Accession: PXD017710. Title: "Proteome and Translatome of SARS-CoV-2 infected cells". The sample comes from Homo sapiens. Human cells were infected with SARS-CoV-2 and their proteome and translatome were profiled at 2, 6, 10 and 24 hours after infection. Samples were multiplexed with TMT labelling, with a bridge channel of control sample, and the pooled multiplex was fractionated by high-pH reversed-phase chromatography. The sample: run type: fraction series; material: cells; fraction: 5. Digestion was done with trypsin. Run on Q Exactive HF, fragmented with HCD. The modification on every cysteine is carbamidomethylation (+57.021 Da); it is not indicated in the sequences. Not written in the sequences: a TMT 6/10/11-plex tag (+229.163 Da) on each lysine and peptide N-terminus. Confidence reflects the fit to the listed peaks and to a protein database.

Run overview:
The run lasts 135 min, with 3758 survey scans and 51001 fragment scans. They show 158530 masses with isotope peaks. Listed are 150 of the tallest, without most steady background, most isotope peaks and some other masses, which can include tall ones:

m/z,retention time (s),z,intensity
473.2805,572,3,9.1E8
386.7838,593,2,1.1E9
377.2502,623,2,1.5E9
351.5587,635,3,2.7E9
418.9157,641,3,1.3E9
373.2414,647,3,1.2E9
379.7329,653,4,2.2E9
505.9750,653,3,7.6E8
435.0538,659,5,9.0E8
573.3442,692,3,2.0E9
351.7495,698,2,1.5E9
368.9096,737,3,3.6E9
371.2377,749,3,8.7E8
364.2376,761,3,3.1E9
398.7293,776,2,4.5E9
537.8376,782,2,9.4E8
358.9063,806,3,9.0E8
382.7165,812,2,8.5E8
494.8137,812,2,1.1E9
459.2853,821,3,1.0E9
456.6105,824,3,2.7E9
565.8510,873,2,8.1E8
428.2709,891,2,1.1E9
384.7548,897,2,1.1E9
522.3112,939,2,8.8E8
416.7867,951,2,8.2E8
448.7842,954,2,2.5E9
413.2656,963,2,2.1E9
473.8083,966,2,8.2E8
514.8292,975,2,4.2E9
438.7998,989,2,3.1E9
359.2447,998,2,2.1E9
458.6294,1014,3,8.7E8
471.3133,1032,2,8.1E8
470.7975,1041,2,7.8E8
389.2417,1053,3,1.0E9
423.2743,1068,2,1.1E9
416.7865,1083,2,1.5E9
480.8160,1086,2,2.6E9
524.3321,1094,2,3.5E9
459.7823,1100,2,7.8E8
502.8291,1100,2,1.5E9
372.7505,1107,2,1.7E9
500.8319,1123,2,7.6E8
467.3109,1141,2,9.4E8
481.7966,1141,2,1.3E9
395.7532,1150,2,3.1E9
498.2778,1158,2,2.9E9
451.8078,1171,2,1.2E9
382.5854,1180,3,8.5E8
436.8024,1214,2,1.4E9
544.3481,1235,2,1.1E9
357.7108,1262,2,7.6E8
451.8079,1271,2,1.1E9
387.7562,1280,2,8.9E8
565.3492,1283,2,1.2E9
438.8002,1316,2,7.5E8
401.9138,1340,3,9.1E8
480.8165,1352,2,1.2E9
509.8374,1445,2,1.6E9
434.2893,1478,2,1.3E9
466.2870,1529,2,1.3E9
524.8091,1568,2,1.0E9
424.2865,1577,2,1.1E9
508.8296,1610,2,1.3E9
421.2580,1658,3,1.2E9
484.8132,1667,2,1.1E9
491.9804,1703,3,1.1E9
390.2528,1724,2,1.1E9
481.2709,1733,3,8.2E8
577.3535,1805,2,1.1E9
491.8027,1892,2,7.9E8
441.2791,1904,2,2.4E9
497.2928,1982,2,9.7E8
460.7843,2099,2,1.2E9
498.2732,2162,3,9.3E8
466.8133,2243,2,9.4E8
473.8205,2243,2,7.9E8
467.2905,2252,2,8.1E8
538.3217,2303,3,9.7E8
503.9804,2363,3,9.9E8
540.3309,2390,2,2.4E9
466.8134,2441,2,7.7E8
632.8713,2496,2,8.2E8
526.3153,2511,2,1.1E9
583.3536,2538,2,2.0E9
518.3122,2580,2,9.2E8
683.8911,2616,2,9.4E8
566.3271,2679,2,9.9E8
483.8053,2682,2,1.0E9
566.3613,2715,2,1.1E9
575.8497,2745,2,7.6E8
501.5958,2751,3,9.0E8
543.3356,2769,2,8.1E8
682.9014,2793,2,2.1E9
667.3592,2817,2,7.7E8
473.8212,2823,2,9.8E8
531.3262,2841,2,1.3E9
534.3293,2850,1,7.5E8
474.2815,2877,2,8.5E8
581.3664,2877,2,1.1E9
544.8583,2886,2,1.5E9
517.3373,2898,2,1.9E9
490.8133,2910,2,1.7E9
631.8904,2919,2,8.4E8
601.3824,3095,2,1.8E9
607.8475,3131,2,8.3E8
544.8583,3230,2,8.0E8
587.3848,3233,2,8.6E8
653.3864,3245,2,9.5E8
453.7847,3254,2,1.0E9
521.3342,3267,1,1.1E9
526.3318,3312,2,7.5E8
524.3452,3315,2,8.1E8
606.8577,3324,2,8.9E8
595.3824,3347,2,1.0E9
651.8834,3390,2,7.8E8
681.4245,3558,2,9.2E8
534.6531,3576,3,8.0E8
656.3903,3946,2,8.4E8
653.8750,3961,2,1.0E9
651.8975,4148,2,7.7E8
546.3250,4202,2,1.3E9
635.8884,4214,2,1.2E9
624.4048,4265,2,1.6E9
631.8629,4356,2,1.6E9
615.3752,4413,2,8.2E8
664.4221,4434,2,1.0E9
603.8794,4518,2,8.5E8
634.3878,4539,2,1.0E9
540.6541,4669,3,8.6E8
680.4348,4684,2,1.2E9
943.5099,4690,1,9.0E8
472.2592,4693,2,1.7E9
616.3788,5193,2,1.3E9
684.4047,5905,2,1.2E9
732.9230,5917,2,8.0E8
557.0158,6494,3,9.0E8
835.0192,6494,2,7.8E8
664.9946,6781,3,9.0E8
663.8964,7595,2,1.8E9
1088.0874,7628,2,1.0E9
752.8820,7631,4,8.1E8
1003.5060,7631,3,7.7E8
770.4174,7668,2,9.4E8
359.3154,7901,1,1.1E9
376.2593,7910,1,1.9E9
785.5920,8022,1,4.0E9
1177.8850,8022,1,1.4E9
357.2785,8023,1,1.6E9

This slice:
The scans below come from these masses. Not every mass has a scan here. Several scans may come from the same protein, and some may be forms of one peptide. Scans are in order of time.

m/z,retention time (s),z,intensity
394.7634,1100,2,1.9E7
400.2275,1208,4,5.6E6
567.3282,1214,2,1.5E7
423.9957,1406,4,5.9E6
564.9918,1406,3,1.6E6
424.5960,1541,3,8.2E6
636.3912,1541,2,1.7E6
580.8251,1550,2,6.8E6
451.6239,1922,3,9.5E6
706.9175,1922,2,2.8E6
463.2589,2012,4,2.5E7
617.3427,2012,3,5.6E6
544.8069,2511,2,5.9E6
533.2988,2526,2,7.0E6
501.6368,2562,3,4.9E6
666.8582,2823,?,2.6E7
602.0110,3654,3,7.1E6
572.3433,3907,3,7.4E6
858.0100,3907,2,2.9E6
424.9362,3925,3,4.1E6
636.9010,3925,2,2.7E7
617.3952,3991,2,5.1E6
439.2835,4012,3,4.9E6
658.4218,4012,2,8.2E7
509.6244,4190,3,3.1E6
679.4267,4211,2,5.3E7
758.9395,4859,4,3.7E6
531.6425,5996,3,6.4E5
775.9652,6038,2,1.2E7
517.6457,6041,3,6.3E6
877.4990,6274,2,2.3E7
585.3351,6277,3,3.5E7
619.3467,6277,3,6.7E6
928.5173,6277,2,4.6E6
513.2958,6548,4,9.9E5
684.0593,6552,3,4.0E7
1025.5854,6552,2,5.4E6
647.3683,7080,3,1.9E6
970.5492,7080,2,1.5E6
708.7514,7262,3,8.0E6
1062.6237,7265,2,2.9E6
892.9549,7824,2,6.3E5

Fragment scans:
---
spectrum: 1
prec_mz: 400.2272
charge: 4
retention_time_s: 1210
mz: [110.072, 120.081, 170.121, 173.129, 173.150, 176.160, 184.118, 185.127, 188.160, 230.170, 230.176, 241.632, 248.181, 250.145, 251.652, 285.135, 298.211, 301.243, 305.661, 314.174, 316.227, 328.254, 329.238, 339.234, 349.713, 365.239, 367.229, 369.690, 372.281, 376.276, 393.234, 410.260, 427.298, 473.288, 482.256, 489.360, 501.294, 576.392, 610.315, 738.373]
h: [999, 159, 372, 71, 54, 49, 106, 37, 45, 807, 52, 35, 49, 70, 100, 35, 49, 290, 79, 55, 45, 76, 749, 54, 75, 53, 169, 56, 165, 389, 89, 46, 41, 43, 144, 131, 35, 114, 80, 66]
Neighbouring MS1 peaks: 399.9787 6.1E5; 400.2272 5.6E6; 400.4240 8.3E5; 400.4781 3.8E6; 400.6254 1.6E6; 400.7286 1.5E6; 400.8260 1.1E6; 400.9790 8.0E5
Peptide call: HDQQFHSLK
How sure: 99%
Alternatives: none in contention
Protein: Intersectin-1 (ITSN1, Q15811)
Peak identities: 110.072 = H immonium | 120.081 = F immonium | 184.118 = b_1^2 | 230.170 = intact tag | 241.632 = b_2^2 | 285.135 = internal FH | 305.661 = b_3^2 | 339.234 = a_1 | 367.229 = b_1 | 369.690 = b_4^2 | 376.276 = y_1 | 482.256 = b_2 | 489.360 = y_2 | 576.392 = y_3 | 610.315 = b_3 | 738.373 = b_4

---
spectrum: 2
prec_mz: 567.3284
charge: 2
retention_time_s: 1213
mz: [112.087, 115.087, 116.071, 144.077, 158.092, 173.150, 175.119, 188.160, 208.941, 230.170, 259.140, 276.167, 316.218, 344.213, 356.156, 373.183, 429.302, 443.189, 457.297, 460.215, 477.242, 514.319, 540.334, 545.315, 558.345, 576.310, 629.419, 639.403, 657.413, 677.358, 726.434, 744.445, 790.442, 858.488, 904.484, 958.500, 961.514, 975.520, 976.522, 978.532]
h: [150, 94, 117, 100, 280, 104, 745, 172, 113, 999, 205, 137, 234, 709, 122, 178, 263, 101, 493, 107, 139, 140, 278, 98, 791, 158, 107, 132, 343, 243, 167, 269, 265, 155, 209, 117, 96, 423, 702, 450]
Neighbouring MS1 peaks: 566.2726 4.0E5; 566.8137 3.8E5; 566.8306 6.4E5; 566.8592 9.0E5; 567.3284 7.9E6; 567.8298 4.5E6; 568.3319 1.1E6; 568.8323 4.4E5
Peptide call: NLTVSNTR
How sure: 99%
Alternatives: none in contention
Protein: Ubiquitin conjugation factor E4 A (UBE4A, Q14139)
Peak identities: 112.087 = R-NH3 immonium | 158.092 = y_1-NH3 | 175.119 = y_1 | 230.170 = intact tag | 259.140 = y_2-NH3 | 276.167 = y_2 | 316.218 = a_1 | 344.213 = b_1 | 373.183 = y_3-NH3 | 429.302 = a_2 | 457.297 = b_2 | 460.215 = y_4-NH3 | 477.242 = y_4 | 540.334 = b_3-H2O | 558.345 = b_3 | 576.310 = y_5 | 629.419 = a_4 | 639.403 = b_4-H2O | 657.413 = b_4 | 677.358 = y_6 | 726.434 = b_5-H2O | 744.445 = b_5 | 790.442 = y_7 | 858.488 = b_6

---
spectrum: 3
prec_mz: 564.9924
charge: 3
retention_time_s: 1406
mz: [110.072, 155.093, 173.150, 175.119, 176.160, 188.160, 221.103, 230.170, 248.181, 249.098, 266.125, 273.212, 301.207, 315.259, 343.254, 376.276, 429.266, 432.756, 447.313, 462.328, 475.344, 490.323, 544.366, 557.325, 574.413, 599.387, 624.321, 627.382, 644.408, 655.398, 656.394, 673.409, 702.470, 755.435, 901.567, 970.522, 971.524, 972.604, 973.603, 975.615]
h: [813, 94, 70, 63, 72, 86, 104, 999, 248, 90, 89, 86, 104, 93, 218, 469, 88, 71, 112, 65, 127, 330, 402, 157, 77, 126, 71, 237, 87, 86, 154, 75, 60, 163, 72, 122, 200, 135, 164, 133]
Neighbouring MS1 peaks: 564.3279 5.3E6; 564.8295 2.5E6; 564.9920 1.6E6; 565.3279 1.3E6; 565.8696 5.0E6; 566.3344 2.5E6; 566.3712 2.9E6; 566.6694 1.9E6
Peptide call: LFHQHQEPAK
How sure: 99%
Alternatives: none in contention
Protein: Intersectin-1 (ITSN1, Q15811)
Peak identities: 110.072 = H immonium | 230.170 = intact tag | 266.125 = internal HQ | 315.259 = a_1 | 343.254 = b_1 | 376.276 = y_1 | 447.313 = y_2 | 462.328 = a_2 | 490.323 = b_2 | 544.366 = y_3 | 599.387 = a_3 | 627.382 = b_3 | 655.398 = y_4-H2O | 673.409 = y_4 | 755.435 = b_4

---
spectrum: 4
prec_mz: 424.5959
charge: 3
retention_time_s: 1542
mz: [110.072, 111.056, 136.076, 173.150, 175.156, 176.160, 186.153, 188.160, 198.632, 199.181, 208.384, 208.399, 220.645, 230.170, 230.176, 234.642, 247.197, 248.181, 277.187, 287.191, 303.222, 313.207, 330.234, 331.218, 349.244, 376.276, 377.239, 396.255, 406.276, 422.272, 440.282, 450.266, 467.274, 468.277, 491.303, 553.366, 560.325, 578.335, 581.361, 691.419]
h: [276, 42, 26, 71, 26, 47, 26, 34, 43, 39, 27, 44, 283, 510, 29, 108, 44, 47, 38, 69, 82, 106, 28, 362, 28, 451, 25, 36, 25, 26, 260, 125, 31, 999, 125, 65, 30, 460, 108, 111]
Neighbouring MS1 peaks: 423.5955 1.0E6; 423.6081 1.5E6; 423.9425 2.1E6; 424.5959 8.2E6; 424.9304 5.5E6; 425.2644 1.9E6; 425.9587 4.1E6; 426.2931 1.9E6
Peptide call: THIISDK
How sure: 95%
Alternatives: none in contention
Protein: Cullin-4A (CUL4A, Q13619) (or a close relative)
Peak identities: 110.072 = H immonium | 230.170 = intact tag | 234.642 = b_2^2 | 303.222 = a_1 | 331.218 = b_1 | 376.276 = y_1 | 440.282 = a_2 | 450.266 = b_2-H2O | 468.277 = b_2 | 491.303 = y_2 | 553.366 = a_3 | 560.325 = y_3-H2O | 578.335 = y_3 | 581.361 = b_3 | 691.419 = y_4

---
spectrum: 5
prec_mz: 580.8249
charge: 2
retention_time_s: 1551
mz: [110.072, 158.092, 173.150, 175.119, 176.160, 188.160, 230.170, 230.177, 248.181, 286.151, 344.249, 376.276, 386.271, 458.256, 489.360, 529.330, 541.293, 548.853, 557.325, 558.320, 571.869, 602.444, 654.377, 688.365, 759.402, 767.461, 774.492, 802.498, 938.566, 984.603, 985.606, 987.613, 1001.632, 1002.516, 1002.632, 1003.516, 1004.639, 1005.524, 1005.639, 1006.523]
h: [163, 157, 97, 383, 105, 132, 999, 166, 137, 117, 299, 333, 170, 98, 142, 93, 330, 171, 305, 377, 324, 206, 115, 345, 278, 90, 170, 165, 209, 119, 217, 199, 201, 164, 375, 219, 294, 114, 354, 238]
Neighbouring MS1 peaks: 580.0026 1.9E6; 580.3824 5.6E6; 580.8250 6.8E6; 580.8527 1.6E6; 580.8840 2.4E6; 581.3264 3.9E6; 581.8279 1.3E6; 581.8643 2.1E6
Peptide call: NGGVMAVGAR
How sure: 99%
Alternatives: none in contention
Protein: Translational activator of cytochrome c oxidase 1 (TACO1, Q9BSH4)
Peak identities: 158.092 = y_1-NH3 | 175.119 = y_1 | 230.170 = intact tag | 286.151 = y_3-NH3 | 458.256 = b_3 | 529.330 = a_4 | 557.325 = b_4 | 688.365 = b_5 | 759.402 = b_6

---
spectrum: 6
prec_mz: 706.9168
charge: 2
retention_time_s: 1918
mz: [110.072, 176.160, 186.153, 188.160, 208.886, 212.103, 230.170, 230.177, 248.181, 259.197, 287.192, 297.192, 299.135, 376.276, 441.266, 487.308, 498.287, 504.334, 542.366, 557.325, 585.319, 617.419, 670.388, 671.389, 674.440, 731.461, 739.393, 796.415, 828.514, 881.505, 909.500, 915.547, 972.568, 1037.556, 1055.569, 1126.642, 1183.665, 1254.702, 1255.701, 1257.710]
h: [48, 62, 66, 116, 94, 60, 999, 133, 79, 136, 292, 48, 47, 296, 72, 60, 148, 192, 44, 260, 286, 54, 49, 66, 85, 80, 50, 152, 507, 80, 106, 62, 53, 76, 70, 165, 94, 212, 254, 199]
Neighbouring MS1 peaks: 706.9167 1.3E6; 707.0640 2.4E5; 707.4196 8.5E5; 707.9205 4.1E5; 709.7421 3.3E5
Peptide call: GPGGSPGGLQK
How sure: 99%
Alternatives: none in contention
Protein: Protein phosphatase 1 regulatory subunit 14A (PPP1R14A, Q96A00)
Peak identities: 212.103 = internal PGG | 230.170 = intact tag | 259.197 = a_1 | 287.192 = b_1 | 299.135 = internal PGGS | 376.276 = y_1 | 441.266 = b_3 | 487.308 = y_2-NH3 | 498.287 = b_4 | 504.334 = y_2 | 557.325 = a_5 | 585.319 = b_5 | 617.419 = y_3 | 674.440 = y_4 | 731.461 = y_5 | 739.393 = b_7 | 796.415 = b_8 | 828.514 = y_6 | 881.505 = a_9 | 909.500 = b_9 | 915.547 = y_7 | 972.568 = y_8 | 1037.556 = b_10 | 1126.642 = y_10

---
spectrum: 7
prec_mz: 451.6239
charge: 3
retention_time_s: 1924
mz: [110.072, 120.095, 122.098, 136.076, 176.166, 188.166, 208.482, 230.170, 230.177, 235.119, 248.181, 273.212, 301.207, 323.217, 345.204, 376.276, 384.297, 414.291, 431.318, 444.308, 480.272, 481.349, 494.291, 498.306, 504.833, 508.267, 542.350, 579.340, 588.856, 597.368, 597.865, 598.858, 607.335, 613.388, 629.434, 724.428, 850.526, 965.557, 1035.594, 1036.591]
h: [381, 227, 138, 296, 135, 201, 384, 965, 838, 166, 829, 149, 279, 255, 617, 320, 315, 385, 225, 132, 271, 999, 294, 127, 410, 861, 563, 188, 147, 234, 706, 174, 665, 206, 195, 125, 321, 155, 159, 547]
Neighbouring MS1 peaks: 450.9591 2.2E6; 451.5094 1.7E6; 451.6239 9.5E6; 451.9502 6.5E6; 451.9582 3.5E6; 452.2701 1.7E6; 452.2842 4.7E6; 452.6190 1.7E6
Peptide call: unidentified

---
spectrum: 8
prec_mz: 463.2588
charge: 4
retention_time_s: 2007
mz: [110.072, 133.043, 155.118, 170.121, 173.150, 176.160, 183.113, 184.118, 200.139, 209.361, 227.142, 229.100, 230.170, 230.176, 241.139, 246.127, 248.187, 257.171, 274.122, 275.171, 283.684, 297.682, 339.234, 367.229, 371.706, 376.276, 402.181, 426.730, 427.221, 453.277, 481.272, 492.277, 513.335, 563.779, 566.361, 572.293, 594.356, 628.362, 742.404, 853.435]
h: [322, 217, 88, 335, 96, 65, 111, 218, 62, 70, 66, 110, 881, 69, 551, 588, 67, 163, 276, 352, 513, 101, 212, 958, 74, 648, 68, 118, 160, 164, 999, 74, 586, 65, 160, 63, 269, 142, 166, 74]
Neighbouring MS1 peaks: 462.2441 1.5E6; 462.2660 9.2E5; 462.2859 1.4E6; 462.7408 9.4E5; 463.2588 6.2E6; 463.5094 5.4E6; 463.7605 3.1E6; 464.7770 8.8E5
Peptide call: HNIICLQNDHK
How sure: 99%
Alternatives: none in contention
Protein: 26S proteasome non-ATPase regulatory subunit 9 (PSMD9, O00233)
Peak identities: 110.072 = H immonium | 133.043 = C(cam) immonium | 184.118 = b_1^2 | 230.170 = intact tag | 241.139 = b_2^2 | 246.127 = internal IC-CO | 257.171 = y_2^2 | 274.122 = internal IC | 297.682 = b_3^2 | 339.234 = a_1 | 367.229 = b_1 | 371.706 = y_4^2 | 376.276 = y_1 | 402.181 = internal CLQ | 426.730 = y_5-H2O^2 | 427.221 = y_5-NH3^2 | 453.277 = a_2 | 481.272 = b_2 | 492.277 = y_6^2 | 513.335 = y_2 | 563.779 = y_7-NH3^2 | 566.361 = a_3 | 572.293 = y_7^2 | 594.356 = b_3 | 628.362 = y_3 | 742.404 = y_4 | 853.435 = y_5-NH3

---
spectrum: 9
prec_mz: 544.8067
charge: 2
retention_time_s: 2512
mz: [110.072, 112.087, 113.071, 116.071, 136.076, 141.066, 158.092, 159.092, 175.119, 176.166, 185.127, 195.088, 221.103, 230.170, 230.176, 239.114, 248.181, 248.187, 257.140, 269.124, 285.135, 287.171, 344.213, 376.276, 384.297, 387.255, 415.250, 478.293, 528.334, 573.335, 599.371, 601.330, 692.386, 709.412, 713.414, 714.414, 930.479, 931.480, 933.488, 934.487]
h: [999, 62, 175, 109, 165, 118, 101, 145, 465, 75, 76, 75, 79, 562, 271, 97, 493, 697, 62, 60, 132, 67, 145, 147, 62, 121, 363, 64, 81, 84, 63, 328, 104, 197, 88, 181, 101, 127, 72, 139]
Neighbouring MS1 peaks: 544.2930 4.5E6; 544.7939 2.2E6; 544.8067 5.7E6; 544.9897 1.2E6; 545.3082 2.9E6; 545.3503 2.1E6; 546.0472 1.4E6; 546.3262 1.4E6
Peptide call: NAWLAER
How sure: 98%
Alternatives: none in contention
Protein: 4'-phosphopantetheine phosphatase (PANK4, Q9NVE7)
Peak identities: 112.087 = R-NH3 immonium | 158.092 = y_1-NH3 | 159.092 = W immonium | 175.119 = y_1 | 230.170 = intact tag | 344.213 = b_1 | 387.255 = a_2 | 415.250 = b_2 | 573.335 = a_3 | 601.330 = b_3 | 714.414 = b_4

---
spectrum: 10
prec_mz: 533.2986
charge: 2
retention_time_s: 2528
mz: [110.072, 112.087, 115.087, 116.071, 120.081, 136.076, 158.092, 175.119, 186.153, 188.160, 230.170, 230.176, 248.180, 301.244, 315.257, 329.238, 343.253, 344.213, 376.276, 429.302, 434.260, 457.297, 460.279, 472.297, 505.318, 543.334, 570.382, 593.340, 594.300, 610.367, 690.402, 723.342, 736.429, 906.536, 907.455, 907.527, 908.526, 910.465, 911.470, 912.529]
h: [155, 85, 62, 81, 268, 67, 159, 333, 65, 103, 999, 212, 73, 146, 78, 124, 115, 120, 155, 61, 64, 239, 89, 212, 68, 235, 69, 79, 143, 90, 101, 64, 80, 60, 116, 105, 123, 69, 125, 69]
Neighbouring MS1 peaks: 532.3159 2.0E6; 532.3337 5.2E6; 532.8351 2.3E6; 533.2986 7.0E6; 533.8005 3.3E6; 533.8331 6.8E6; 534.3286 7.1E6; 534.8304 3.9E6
Peptide call: LEAFNSR
How sure: 95%
Alternatives: none in contention
Protein: Utrophin (UTRN, P46939) (or a close relative)
Peak identities: 112.087 = R-NH3 immonium | 120.081 = F immonium | 158.092 = y_1-NH3 | 175.119 = y_1 | 230.170 = intact tag | 315.257 = a_1 | 343.253 = b_1 | 472.297 = b_2 | 543.334 = b_3 | 594.300 = y_5 | 690.402 = b_4 | 723.342 = y_6

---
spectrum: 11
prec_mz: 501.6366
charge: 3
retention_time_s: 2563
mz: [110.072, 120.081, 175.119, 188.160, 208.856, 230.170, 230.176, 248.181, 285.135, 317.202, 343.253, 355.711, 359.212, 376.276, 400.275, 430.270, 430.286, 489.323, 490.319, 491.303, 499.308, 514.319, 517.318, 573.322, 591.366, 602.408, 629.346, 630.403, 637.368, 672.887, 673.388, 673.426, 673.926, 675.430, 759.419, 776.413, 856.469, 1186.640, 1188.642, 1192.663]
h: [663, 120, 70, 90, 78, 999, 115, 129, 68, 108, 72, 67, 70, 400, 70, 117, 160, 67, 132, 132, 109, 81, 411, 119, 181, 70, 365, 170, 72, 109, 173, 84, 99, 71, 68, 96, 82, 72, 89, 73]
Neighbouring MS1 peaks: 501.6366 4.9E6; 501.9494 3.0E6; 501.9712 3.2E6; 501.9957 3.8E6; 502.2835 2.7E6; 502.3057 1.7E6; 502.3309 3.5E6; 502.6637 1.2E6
Peptide call: SLSLPERDK
How sure: 99%
Alternatives: none in contention
Protein: Utrophin (UTRN, P46939)
Peak identities: 230.170 = intact tag | 317.202 = b_1 | 376.276 = y_1 | 430.286 = b_2 | 489.323 = a_3 | 491.303 = y_2 | 499.308 = b_3-H2O | 517.318 = b_3 | 602.408 = a_4 | 630.403 = b_4 | 759.419 = y_4-NH3 | 856.469 = y_5-NH3

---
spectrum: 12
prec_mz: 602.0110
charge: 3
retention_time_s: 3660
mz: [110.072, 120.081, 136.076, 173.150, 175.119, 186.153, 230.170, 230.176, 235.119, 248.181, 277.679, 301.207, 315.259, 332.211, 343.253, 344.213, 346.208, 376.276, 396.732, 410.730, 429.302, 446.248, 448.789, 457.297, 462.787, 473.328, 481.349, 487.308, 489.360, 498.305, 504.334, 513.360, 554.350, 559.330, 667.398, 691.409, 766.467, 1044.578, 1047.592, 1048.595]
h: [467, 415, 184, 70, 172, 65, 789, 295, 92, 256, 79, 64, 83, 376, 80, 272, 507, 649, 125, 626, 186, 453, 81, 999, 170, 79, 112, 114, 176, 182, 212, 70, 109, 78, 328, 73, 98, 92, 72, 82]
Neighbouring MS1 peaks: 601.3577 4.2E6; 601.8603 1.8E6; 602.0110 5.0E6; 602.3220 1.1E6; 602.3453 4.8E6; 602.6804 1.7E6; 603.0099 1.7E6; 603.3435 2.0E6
Peptide call: NIPHEAFVYQK
How sure: 99%
Alternatives: none in contention
Protein: 4'-phosphopantetheine phosphatase (PANK4, Q9NVE7)
Peak identities: 110.072 = H immonium | 120.081 = F immonium | 136.076 = Y immonium | 230.170 = intact tag | 235.119 = internal PH | 344.213 = b_1 | 346.208 = b_4^2 | 376.276 = y_1 | 410.730 = b_5^2 | 429.302 = a_2 | 446.248 = b_6^2 | 457.297 = b_2 | 487.308 = y_2-NH3 | 504.334 = y_2 | 554.350 = b_3 | 667.398 = y_3 | 691.409 = b_4 | 766.467 = y_4

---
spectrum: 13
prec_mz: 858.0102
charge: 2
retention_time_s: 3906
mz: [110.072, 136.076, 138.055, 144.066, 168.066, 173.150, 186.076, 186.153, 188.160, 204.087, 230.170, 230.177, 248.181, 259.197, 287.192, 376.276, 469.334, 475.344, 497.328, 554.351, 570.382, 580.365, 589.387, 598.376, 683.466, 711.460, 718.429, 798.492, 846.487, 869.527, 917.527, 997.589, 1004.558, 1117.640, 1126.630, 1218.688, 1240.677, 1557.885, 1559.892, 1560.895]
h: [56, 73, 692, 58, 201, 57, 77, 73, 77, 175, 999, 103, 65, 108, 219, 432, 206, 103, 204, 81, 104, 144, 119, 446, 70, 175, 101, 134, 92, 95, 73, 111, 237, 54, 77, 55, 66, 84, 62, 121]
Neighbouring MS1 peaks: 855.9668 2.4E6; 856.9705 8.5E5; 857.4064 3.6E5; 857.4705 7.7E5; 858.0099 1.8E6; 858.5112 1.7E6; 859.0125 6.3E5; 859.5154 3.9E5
Peptide call: GPLTISAQENVK
How sure: 99%
Alternatives: none in contention
Protein: Intersectin-1 (ITSN1, Q15811)
Peak identities: 230.170 = intact tag | 259.197 = a_1 | 287.192 = b_1 | 376.276 = y_1 | 469.334 = a_3 | 475.344 = y_2 | 497.328 = b_3 | 570.382 = a_4 | 580.365 = b_4-H2O | 589.387 = y_3 | 598.376 = b_4 | 683.466 = a_5 | 711.460 = b_5 | 718.429 = y_4 | 798.492 = b_6 | 846.487 = y_5 | 869.527 = b_7 | 917.527 = y_6 | 997.589 = b_8 | 1004.558 = y_7 | 1117.640 = y_8 | 1126.630 = b_9 | 1218.688 = y_9 | 1240.677 = b_10

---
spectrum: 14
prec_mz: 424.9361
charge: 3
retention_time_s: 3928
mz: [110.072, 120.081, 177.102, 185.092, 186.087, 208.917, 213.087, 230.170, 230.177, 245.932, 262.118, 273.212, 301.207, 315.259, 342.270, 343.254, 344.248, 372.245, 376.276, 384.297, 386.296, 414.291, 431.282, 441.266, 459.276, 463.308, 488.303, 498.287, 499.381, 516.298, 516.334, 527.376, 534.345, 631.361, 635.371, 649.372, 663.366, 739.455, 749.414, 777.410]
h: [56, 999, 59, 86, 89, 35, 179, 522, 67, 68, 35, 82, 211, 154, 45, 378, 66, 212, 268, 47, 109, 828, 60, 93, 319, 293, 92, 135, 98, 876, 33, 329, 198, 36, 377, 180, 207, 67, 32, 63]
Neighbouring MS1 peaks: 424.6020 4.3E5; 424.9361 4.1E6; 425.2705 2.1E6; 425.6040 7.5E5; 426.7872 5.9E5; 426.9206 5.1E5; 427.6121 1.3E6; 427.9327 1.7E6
Peptide call: IAIPDASK
How sure: 99%
Alternatives: none in contention
Protein: Dynactin subunit 3 (DCTN3, O75935)
Peak identities: 230.170 = intact tag | 315.259 = a_1 | 343.254 = b_1 | 376.276 = y_1 | 386.296 = a_2 | 414.291 = b_2 | 463.308 = y_2 | 499.381 = a_3 | 516.334 = y_3-H2O | 527.376 = b_3 | 534.345 = y_3 | 631.361 = y_4-H2O | 649.372 = y_4 | 739.455 = b_5

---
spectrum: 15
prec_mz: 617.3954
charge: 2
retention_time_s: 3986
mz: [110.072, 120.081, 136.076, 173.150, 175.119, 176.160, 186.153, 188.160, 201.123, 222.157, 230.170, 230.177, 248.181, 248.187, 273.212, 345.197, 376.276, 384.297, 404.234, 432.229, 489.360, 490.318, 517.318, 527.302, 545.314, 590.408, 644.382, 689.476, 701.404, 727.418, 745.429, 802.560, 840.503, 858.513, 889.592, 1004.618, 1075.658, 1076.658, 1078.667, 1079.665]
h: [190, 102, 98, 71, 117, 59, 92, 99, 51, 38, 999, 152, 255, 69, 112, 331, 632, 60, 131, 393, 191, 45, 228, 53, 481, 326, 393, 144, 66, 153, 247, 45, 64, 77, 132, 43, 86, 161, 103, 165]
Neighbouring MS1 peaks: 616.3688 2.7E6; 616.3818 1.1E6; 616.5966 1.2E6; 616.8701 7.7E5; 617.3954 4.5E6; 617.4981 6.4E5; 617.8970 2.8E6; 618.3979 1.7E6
Peptide call: DSLVTLK
How sure: 99%
Alternatives: none in contention
Protein: Intersectin-1 (ITSN1, Q15811)
Peak identities: 201.123 = internal SL | 230.170 = intact tag | 345.197 = b_1 | 376.276 = y_1 | 404.234 = a_2 | 432.229 = b_2 | 489.360 = y_2 | 517.318 = a_3 | 527.302 = b_3-H2O | 545.314 = b_3 | 590.408 = y_3 | 644.382 = b_4 | 689.476 = y_4 | 727.418 = b_5-H2O | 745.429 = b_5 | 802.560 = y_5 | 840.503 = b_6-H2O | 858.513 = b_6 | 889.592 = y_6

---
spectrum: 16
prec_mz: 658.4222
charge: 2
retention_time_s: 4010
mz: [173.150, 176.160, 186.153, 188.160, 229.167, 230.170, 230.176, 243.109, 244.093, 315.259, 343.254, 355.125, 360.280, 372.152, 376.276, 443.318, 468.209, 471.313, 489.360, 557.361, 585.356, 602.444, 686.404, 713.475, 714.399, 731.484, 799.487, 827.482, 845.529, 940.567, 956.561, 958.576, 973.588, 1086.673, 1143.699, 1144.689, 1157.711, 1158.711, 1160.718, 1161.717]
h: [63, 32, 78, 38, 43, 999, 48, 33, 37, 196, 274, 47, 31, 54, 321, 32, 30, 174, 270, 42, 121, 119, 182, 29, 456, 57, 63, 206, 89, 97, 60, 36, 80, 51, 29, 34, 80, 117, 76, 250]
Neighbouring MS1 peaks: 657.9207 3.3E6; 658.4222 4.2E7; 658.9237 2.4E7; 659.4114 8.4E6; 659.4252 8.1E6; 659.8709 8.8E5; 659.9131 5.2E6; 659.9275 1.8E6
Peptide call: LQNEILK
How sure: 99%
Alternatives: none in contention
Protein: Cytoskeleton-associated protein 4 (CKAP4, Q07065)
Peak identities: 230.170 = intact tag | 243.109 = internal QN | 244.093 = internal NE | 315.259 = a_1 | 343.254 = b_1 | 372.152 = internal QNE | 376.276 = y_1 | 443.318 = a_2 | 471.313 = b_2 | 489.360 = y_2 | 557.361 = a_3 | 585.356 = b_3 | 602.444 = y_3 | 686.404 = a_4 | 713.475 = y_4-H2O | 714.399 = b_4 | 731.484 = y_4 | 799.487 = a_5 | 827.482 = b_5 | 845.529 = y_5 | 940.567 = b_6 | 956.561 = y_6-NH3 | 973.588 = y_6

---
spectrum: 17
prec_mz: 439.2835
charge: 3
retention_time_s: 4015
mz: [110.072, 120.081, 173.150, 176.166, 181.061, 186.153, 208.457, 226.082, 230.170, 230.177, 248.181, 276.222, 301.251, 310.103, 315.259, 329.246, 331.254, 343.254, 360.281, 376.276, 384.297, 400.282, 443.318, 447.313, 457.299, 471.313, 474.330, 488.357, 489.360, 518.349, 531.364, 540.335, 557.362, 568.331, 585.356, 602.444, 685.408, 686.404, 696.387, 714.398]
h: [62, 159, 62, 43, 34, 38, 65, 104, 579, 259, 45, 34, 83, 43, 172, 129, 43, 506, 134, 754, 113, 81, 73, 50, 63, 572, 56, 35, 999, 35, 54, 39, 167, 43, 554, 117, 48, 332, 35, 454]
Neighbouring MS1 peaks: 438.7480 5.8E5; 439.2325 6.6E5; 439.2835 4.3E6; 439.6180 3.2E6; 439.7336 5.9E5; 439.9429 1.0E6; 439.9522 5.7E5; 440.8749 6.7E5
Same neutral mass as scan 16, in a different charge state and at about the same time. The peaks in common include that scan's b_1, b_2, b_3, b_4, y_1, y_2 and y_3.
Peptide call: LQNEILK
How sure: 99%
Alternatives: none in contention
Protein: Cytoskeleton-associated protein 4 (CKAP4, Q07065)
Peak identities: 230.170 = intact tag | 315.259 = a_1 | 343.254 = b_1 | 376.276 = y_1 | 443.318 = a_2 | 471.313 = b_2 | 489.360 = y_2 | 557.362 = a_3 | 568.331 = b_3-NH3 | 585.356 = b_3 | 602.444 = y_3 | 686.404 = a_4 | 696.387 = b_4-H2O | 714.398 = b_4

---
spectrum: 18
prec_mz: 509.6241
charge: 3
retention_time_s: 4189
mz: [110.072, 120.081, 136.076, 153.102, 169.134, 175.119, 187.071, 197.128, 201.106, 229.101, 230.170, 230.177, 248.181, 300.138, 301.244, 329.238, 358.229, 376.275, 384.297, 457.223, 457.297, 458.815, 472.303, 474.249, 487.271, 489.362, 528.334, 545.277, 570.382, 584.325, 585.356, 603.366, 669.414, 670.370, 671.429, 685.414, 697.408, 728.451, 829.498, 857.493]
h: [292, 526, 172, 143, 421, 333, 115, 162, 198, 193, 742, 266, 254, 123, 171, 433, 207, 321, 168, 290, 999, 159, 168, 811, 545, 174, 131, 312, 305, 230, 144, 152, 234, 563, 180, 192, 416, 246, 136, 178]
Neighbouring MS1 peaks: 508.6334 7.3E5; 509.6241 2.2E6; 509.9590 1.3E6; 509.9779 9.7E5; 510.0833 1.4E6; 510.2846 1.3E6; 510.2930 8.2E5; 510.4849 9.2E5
Peptide call: VQLTGEPVPMAR
How sure: 99%
Alternatives: none in contention
Protein: Poliovirus receptor (PVR, P15151)
Peak identities: 175.119 = y_1 | 230.170 = intact tag | 300.138 = internal PMA | 301.244 = a_1 | 329.238 = b_1 | 457.223 = y_4-NH3 | 457.297 = b_2 | 474.249 = y_4 | 570.382 = b_3 | 670.370 = y_6 | 671.429 = b_4 | 728.451 = b_5 | 829.498 = a_6 | 857.493 = b_6

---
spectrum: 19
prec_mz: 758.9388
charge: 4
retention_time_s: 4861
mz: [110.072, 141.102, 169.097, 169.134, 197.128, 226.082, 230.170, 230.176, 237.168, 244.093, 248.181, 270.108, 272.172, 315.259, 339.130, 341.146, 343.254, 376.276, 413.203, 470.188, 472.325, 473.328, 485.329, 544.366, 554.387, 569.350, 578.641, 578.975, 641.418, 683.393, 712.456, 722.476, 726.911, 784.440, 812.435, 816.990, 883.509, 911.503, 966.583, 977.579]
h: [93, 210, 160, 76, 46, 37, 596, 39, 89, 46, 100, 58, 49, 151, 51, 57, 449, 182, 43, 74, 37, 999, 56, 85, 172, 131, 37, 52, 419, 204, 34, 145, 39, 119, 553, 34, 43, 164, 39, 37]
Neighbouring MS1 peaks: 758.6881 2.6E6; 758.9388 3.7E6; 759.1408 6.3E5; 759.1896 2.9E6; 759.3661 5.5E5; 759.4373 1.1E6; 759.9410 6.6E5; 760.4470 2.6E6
Peptide call: IPENEVPAPVKPVTDSTSAPAPK at M+1
How sure: 99%
Alternatives: none in contention
Protein: Intersectin-1 (ITSN1, Q15811)
Peak identities: 141.102 = internal PA-CO | 169.097 = internal PA | 169.134 = internal VP-CO | 197.128 = internal VP | 226.082 = internal EN-H2O | 230.170 = intact tag | 237.168 = y_2^2 | 244.093 = internal EN | 315.259 = a_1 | 341.146 = internal PEN | 343.254 = b_1 | 376.276 = y_1 | 413.203 = internal PVTD | 470.188 = internal PENE | 473.328 = y_2 | 544.366 = y_3 | 554.387 = internal PVK | 569.350 = b_3 | 641.418 = y_4 | 683.393 = b_4 | 712.456 = y_5 | 722.476 = internal PAPVK | 784.440 = a_5 | 812.435 = b_5 | 816.990 = b_11^2 | 883.509 = y_7-NH3 | 911.503 = b_6

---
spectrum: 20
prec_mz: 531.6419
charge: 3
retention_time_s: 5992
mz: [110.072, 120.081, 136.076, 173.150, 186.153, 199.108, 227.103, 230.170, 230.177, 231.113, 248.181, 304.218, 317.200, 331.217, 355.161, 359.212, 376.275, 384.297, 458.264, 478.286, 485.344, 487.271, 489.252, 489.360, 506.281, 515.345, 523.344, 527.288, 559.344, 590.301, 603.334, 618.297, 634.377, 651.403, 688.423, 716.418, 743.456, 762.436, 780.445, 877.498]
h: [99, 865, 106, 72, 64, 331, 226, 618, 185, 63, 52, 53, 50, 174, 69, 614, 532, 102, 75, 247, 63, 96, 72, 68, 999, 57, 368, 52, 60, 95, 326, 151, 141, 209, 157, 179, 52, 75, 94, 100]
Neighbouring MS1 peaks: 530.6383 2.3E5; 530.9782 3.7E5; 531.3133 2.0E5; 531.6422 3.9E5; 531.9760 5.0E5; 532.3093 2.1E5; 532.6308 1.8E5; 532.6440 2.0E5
Peptide call: EFPIPEQFK
How sure: 99%
Alternatives: none in contention
Protein: Adenylyl cyclase-associated protein 2 (CAP2, P40123)
Peak identities: 120.081 = F immonium | 199.108 = internal PE-CO | 227.103 = internal PE | 230.170 = intact tag | 331.217 = a_1 | 355.161 = internal PEQ | 359.212 = b_1 | 376.275 = y_1 | 478.286 = a_2 | 506.281 = b_2 | 523.344 = y_2 | 603.334 = b_3 | 634.377 = y_3-NH3 | 651.403 = y_3 | 688.423 = a_4 | 716.418 = b_4 | 762.436 = y_4-H2O | 780.445 = y_4 | 877.498 = y_5

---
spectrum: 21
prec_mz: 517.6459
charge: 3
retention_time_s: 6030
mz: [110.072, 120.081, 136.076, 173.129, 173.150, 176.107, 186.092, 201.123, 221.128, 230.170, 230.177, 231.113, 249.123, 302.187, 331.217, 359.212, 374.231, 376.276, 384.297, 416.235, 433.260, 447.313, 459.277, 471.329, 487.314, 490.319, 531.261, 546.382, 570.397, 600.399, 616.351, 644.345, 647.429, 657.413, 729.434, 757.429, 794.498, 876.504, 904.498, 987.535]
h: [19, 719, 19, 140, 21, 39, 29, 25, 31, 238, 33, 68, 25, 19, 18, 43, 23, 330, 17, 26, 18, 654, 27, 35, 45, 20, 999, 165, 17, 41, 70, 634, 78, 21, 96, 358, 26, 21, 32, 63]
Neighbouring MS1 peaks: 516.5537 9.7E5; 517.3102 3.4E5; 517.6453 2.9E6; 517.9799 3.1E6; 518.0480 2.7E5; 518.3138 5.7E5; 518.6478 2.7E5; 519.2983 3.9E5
Peptide call: EGDLLFTVAK
How sure: 99%
Alternatives: none in contention
Protein: Eukaryotic translation initiation factor 3 subunit I (EIF3I, Q13347)
Peak identities: 120.081 = F immonium | 173.129 = internal TV-CO | 201.123 = internal TV | 221.128 = internal FT-CO | 230.170 = intact tag | 231.113 = internal FT-H2O | 249.123 = internal FT | 331.217 = a_1 | 359.212 = b_1 | 376.276 = y_1 | 416.235 = b_2 | 447.313 = y_2 | 531.261 = b_3 | 546.382 = y_3 | 616.351 = a_4 | 644.345 = b_4 | 647.429 = y_4 | 729.434 = a_5 | 757.429 = b_5 | 794.498 = y_5 | 876.504 = a_6 | 904.498 = b_6 | 987.535 = b_7-H2O

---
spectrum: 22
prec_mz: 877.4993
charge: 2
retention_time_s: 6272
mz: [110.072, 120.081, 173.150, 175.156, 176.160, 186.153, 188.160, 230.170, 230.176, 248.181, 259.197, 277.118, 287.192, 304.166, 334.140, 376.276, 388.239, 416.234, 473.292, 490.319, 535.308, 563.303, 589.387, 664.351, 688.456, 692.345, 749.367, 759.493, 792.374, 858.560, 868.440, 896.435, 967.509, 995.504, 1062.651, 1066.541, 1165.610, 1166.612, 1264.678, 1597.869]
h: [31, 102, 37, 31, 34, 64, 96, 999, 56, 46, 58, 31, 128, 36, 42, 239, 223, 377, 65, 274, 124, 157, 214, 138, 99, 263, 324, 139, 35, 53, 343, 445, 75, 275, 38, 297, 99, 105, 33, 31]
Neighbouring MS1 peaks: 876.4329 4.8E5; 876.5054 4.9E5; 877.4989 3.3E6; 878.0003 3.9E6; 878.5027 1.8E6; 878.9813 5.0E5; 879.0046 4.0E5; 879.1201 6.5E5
Peptide call: GEFEGFVAVVNK
How sure: 99%
Alternatives: none in contention
Protein: Dipeptidyl peptidase 3 (DPP3, Q9NY33)
Peak identities: 120.081 = F immonium | 230.170 = intact tag | 259.197 = a_1 | 277.118 = internal EF | 287.192 = b_1 | 304.166 = internal GFV | 334.140 = internal FEG | 376.276 = y_1 | 388.239 = a_2 | 416.234 = b_2 | 473.292 = y_2-NH3 | 490.319 = y_2 | 535.308 = a_3 | 563.303 = b_3 | 589.387 = y_3 | 664.351 = a_4 | 688.456 = y_4 | 692.345 = b_4 | 749.367 = b_5 | 759.493 = y_5 | 858.560 = y_6 | 868.440 = a_6 | 896.435 = b_6 | 967.509 = a_7 | 995.504 = b_7 | 1062.651 = y_8 | 1066.541 = b_8 | 1165.610 = b_9 | 1166.612 = b_9 M+1 | 1264.678 = b_10

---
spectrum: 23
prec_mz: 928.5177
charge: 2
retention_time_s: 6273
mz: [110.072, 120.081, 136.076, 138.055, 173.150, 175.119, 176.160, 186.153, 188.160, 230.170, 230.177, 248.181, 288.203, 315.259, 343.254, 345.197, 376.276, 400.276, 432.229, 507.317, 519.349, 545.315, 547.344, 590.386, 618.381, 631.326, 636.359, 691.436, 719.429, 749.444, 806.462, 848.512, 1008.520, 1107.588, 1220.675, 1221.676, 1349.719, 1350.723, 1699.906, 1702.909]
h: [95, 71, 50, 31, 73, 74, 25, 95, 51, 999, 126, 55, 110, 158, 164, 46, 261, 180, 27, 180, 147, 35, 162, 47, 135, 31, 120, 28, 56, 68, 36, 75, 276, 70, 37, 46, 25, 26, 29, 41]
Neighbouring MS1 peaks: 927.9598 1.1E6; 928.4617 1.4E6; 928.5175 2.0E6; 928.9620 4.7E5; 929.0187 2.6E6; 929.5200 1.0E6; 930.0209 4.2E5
Peptide call: LGFATSSDVIEMK
How sure: 99%
Alternatives: none in contention
Protein: Exosome RNA helicase MTR4 (MTREX, P42285)
Peak identities: 120.081 = F immonium | 230.170 = intact tag | 315.259 = a_1 | 343.254 = b_1 | 376.276 = y_1 | 400.276 = b_2 | 507.317 = y_2 | 519.349 = a_3 | 547.344 = b_3 | 590.386 = a_4 | 618.381 = b_4 | 636.359 = y_3 | 691.436 = a_5 | 719.429 = b_5 | 749.444 = y_4 | 806.462 = b_6 | 848.512 = y_5 | 1008.520 = b_8 | 1107.588 = b_9 | 1220.675 = b_10 | 1221.676 = b_10 M+1 | 1349.719 = b_11 | 1350.723 = b_11 M+1

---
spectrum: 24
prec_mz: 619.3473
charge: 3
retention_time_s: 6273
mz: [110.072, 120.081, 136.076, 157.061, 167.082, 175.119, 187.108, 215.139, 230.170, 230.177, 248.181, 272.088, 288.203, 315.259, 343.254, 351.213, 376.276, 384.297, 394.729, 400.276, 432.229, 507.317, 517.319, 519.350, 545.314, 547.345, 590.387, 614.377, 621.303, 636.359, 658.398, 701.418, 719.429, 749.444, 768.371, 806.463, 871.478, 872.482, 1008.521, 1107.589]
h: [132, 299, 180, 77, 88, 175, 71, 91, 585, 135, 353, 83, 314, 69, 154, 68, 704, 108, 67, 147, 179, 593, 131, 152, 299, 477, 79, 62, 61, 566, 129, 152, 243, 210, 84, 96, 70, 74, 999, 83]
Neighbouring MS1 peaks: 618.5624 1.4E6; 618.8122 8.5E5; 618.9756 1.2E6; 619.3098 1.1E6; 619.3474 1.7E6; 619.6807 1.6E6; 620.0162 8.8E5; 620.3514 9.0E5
The same neutral mass as scan 23, at another charge and at about the same time. Shared peaks include that scan's b_5, b_6, b_8, b_9, y_1, y_2, y_3 and y_4.
Peptide call: LGFATSSDVIEMK
How sure: 99%
Alternatives: none in contention
Protein: Exosome RNA helicase MTR4 (MTREX, P42285)
Peak identities: 120.081 = F immonium | 230.170 = intact tag | 315.259 = a_1 | 343.254 = b_1 | 376.276 = y_1 | 400.276 = b_2 | 507.317 = y_2 | 519.350 = a_3 | 547.345 = b_3 | 636.359 = y_3 | 701.418 = b_5-H2O | 719.429 = b_5 | 749.444 = y_4 | 806.463 = b_6 | 1008.521 = b_8 | 1107.589 = b_9
Probable co-eluting peptide: DSLLQDGEFSMDLR [z=3] - 175.119 = y_1 | 288.203 = y_2 | 432.229 = b_2 | 545.314 = b_3 | 621.303 = y_5 | 658.398 = b_4 | 768.371 = y_6

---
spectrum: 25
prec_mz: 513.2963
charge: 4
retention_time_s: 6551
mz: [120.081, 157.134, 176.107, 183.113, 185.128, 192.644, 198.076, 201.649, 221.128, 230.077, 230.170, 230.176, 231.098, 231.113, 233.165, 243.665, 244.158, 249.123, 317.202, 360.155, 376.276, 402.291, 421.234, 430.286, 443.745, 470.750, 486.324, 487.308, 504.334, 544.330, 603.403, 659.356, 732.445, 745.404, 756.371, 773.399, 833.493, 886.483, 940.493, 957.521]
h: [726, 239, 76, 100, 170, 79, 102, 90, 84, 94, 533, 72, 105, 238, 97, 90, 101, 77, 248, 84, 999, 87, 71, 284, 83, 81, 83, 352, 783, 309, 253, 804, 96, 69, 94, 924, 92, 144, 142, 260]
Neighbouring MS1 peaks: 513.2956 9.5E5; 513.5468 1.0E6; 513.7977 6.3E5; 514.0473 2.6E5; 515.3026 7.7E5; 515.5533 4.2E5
Peptide call: SINDNIAIFTEVQK
How sure: 99%
Alternatives: none in contention
Protein: Cytoskeleton-associated protein 4 (CKAP4, Q07065)
Peak identities: 120.081 = F immonium | 157.134 = internal IA-CO | 185.128 = internal IA | 221.128 = internal FT-CO | 230.077 = internal ND | 230.170 = intact tag | 231.098 = internal TE | 231.113 = internal FT-H2O | 244.158 = y_2-NH3^2 | 249.123 = internal FT | 317.202 = b_1 | 376.276 = y_1 | 402.291 = a_2 | 430.286 = b_2 | 486.324 = y_2-H2O | 487.308 = y_2-NH3 | 504.334 = y_2 | 544.330 = b_3 | 603.403 = y_3 | 659.356 = b_4 | 732.445 = y_4 | 745.404 = y_11-NH3^2 | 756.371 = b_5-NH3 | 773.399 = b_5 | 833.493 = y_5 | 886.483 = b_6 | 940.493 = b_7-NH3 | 957.521 = b_7

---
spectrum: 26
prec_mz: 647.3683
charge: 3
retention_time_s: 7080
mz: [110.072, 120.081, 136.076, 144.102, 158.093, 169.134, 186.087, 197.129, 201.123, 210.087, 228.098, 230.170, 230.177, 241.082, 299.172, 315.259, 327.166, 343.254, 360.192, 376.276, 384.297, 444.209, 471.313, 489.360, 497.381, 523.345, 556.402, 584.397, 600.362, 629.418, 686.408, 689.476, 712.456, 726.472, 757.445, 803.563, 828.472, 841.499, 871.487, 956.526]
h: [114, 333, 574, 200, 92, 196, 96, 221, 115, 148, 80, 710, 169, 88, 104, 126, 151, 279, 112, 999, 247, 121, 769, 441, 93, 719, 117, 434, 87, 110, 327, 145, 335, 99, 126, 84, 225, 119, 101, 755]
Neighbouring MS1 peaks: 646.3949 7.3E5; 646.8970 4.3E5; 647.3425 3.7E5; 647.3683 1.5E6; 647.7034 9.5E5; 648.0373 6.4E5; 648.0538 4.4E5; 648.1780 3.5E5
Peptide call: IQLQEDINAYFK
How sure: 99%
Alternatives: none in contention
Protein: Utrophin (UTRN, P46939)
Peak identities: 120.081 = F immonium | 136.076 = Y immonium | 158.093 = internal NA-CO | 186.087 = internal NA | 230.170 = intact tag | 299.172 = internal INA | 315.259 = a_1 | 343.254 = b_1 | 376.276 = y_1 | 471.313 = b_2 | 523.345 = y_2 | 556.402 = a_3 | 584.397 = b_3 | 686.408 = y_3 | 712.456 = b_4 | 757.445 = y_4 | 841.499 = b_5 | 871.487 = y_5 | 956.526 = b_6

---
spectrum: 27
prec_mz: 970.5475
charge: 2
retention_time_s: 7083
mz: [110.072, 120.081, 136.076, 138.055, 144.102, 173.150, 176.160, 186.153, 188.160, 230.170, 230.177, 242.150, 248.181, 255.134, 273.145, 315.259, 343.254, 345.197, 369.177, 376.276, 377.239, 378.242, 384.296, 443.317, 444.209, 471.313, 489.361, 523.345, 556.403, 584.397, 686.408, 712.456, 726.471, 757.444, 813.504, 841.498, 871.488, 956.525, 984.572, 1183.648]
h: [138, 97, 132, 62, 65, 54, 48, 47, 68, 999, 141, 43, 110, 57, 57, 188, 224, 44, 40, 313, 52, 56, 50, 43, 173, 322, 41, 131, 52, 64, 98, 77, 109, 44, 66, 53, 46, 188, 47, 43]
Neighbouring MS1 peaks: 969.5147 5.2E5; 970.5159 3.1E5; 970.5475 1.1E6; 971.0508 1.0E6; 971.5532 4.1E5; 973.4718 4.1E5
The same neutral mass as scan 26, at another charge and at about the same time. The peaks in common include scan 26's b_4, b_5, b_6, y_1, y_2, y_3, y_4 and y_5.
Peptide call: IQLQEDINAYFK
How sure: 99%
Alternatives: none in contention
Protein: Utrophin (UTRN, P46939)
Peak identities: 120.081 = F immonium | 136.076 = Y immonium | 230.170 = intact tag | 242.150 = internal QL | 315.259 = a_1 | 343.254 = b_1 | 376.276 = y_1 | 443.317 = a_2 | 471.313 = b_2 | 523.345 = y_2 | 556.403 = a_3 | 584.397 = b_3 | 686.408 = y_3 | 712.456 = b_4 | 757.444 = y_4 | 813.504 = a_5 | 841.498 = b_5 | 871.488 = y_5 | 956.525 = b_6 | 984.572 = y_6 | 1183.648 = b_8

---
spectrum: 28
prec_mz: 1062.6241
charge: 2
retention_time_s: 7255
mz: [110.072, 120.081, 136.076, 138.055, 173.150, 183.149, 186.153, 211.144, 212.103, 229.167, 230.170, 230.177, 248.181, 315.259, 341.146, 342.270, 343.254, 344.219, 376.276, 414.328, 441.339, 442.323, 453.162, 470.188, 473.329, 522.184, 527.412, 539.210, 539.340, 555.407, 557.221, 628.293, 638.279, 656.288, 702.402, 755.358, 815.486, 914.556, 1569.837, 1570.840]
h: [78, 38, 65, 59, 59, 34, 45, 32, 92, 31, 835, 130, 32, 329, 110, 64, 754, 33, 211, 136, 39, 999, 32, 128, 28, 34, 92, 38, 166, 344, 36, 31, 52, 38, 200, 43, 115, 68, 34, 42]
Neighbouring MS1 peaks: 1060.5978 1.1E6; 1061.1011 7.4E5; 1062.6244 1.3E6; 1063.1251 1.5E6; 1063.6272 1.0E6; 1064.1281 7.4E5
Peptide call: IVIPNEESVVIYYK
How sure: 99%
Alternatives: none in contention
Protein: Exosome RNA helicase MTR4 (MTREX, P42285)
Peak identities: 136.076 = Y immonium | 183.149 = internal IP-CO | 211.144 = internal IP | 212.103 = internal PN | 230.170 = intact tag | 315.259 = a_1 | 341.146 = internal PNE | 343.254 = b_1 | 376.276 = y_1 | 414.328 = a_2 | 442.323 = b_2 | 470.188 = internal PNEE | 527.412 = a_3 | 539.340 = y_2 | 555.407 = b_3 | 557.221 = internal PNEES | 656.288 = internal PNEESV | 702.402 = y_3 | 815.486 = y_4 | 914.556 = y_5 | 1569.837 = y_11 | 1570.840 = y_11 M+1

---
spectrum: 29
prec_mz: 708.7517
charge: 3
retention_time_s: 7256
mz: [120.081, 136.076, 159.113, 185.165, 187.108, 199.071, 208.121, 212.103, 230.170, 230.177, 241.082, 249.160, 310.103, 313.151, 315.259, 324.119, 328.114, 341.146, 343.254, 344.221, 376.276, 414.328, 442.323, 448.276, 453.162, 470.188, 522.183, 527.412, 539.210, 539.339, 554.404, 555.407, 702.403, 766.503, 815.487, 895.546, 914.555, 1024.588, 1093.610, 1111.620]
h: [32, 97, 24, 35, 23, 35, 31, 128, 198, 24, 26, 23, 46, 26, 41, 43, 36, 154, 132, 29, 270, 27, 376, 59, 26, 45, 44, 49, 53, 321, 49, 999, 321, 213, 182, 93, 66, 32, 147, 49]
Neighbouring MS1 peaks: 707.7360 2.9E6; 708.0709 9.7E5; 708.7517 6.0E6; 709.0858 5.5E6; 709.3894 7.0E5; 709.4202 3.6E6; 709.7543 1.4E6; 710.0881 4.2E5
The same neutral mass as scan 28, at another charge and at about the same time. Shared peaks include scan 28's b_1, b_2, b_3, y_1, y_2, y_3, y_4 and y_5.
Peptide call: IVIPNEESVVIYYK
How sure: 99%
Alternatives: none in contention
Protein: Exosome RNA helicase MTR4 (MTREX, P42285)
Peak identities: 136.076 = Y immonium | 159.113 = internal SV-CO | 187.108 = internal SV | 212.103 = internal PN | 230.170 = intact tag | 315.259 = a_1 | 341.146 = internal PNE | 343.254 = b_1 | 376.276 = y_1 | 414.328 = a_2 | 442.323 = b_2 | 470.188 = internal PNEE | 527.412 = a_3 | 539.339 = y_2 | 555.407 = b_3 | 702.403 = y_3 | 766.503 = b_5 | 815.487 = y_4 | 895.546 = b_6 | 914.555 = y_5 | 1024.588 = b_7 | 1093.610 = b_8-H2O | 1111.620 = b_8

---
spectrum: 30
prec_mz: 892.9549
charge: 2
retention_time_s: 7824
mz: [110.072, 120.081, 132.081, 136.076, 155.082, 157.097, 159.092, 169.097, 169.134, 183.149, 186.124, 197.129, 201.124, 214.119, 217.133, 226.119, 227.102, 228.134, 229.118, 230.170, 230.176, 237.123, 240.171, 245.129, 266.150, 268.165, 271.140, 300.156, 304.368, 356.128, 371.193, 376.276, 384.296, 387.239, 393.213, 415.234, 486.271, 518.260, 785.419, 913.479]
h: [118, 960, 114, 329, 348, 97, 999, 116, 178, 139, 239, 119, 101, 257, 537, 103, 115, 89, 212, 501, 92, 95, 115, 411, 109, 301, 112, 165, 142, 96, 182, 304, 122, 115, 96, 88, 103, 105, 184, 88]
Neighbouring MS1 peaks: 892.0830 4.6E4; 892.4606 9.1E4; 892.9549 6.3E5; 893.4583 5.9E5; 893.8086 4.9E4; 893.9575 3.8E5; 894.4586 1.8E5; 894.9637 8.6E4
Peptide call: no reliable match

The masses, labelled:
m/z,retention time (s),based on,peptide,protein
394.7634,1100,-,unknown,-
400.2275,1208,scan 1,HDQQFHSLK,ITSN1
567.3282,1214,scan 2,NLTVSNTR,UBE4A
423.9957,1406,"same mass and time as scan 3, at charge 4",LFHQHQEPAK,ITSN1
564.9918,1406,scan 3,LFHQHQEPAK,ITSN1
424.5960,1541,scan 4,THIISDK,CUL4A (or a close relative)
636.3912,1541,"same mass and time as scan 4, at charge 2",THIISDK,CUL4A (or a close relative)
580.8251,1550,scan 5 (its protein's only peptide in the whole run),NGGVMAVGAR,TACO1 (rests on one peptide)
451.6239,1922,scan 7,unknown,-
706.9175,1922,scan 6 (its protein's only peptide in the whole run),GPGGSPGGLQK,PPP1R14A (rests on one peptide)
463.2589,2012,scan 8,HNIICLQNDHK,PSMD9
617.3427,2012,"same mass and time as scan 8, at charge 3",HNIICLQNDHK,PSMD9
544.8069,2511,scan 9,NAWLAER,PANK4
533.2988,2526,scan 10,LEAFNSR,UTRN (or a close relative)
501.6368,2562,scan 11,SLSLPERDK,UTRN
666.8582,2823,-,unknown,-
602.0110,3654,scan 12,NIPHEAFVYQK,PANK4
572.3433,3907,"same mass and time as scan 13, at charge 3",GPLTISAQENVK,ITSN1
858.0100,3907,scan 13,GPLTISAQENVK,ITSN1
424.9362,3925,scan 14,IAIPDASK,DCTN3
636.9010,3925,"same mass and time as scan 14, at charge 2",IAIPDASK,DCTN3
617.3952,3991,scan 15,DSLVTLK,ITSN1
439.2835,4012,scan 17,LQNEILK,CKAP4
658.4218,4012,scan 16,LQNEILK,CKAP4
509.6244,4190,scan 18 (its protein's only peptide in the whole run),VQLTGEPVPMAR,PVR (rests on one peptide)
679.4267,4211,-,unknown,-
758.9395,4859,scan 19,IPENEVPAPVKPVTDSTSAPAPK at M+1,ITSN1
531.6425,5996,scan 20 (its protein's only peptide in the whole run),EFPIPEQFK,CAP2 (rests on one peptide)
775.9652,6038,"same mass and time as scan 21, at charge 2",EGDLLFTVAK,EIF3I
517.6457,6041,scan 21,EGDLLFTVAK,EIF3I
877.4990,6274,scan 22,GEFEGFVAVVNK,DPP3
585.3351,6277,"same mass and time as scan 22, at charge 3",GEFEGFVAVVNK,DPP3
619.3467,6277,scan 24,LGFATSSDVIEMK,MTREX
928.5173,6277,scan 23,LGFATSSDVIEMK,MTREX
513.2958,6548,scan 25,SINDNIAIFTEVQK,CKAP4
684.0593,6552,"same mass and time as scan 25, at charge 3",SINDNIAIFTEVQK,CKAP4
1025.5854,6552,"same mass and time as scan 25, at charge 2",SINDNIAIFTEVQK,CKAP4
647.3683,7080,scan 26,IQLQEDINAYFK,UTRN
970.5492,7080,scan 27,IQLQEDINAYFK,UTRN
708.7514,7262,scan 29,IVIPNEESVVIYYK,MTREX
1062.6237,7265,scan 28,IVIPNEESVVIYYK,MTREX
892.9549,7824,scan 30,unknown,-

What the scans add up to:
- Scans 1, 3, 13, 15 and 19: 5 peptides of Intersectin-1 (ITSN1, Q15811). These scans cover residues 25-33, 563-569, 708-717, 730-741 and 804-826 of its 1721 residues.
- Scans 9 and 12: 2 peptides of 4'-phosphopantetheine phosphatase (PANK4, Q9NVE7). These scans cover residues 161-171 and 750-756 of its 773 residues.
- Scans 10, 11, 26 and 27: 3 peptides of Utrophin (UTRN, P46939). These scans cover residues 794-805, 1311-1317 and 2151-2159 of its 3433 residues. 1 of the peptides could also come from a close relative.
- Scans 16, 17 and 25: 2 peptides of Cytoskeleton-associated protein 4 (CKAP4, Q07065). These scans cover residues 207-213 and 247-260 of its 602 residues.
- Scans 23, 24, 28 and 29: 2 peptides of Exosome RNA helicase MTR4 (MTREX, P42285). These scans cover residues 615-628 and 861-873 of its 1042 residues.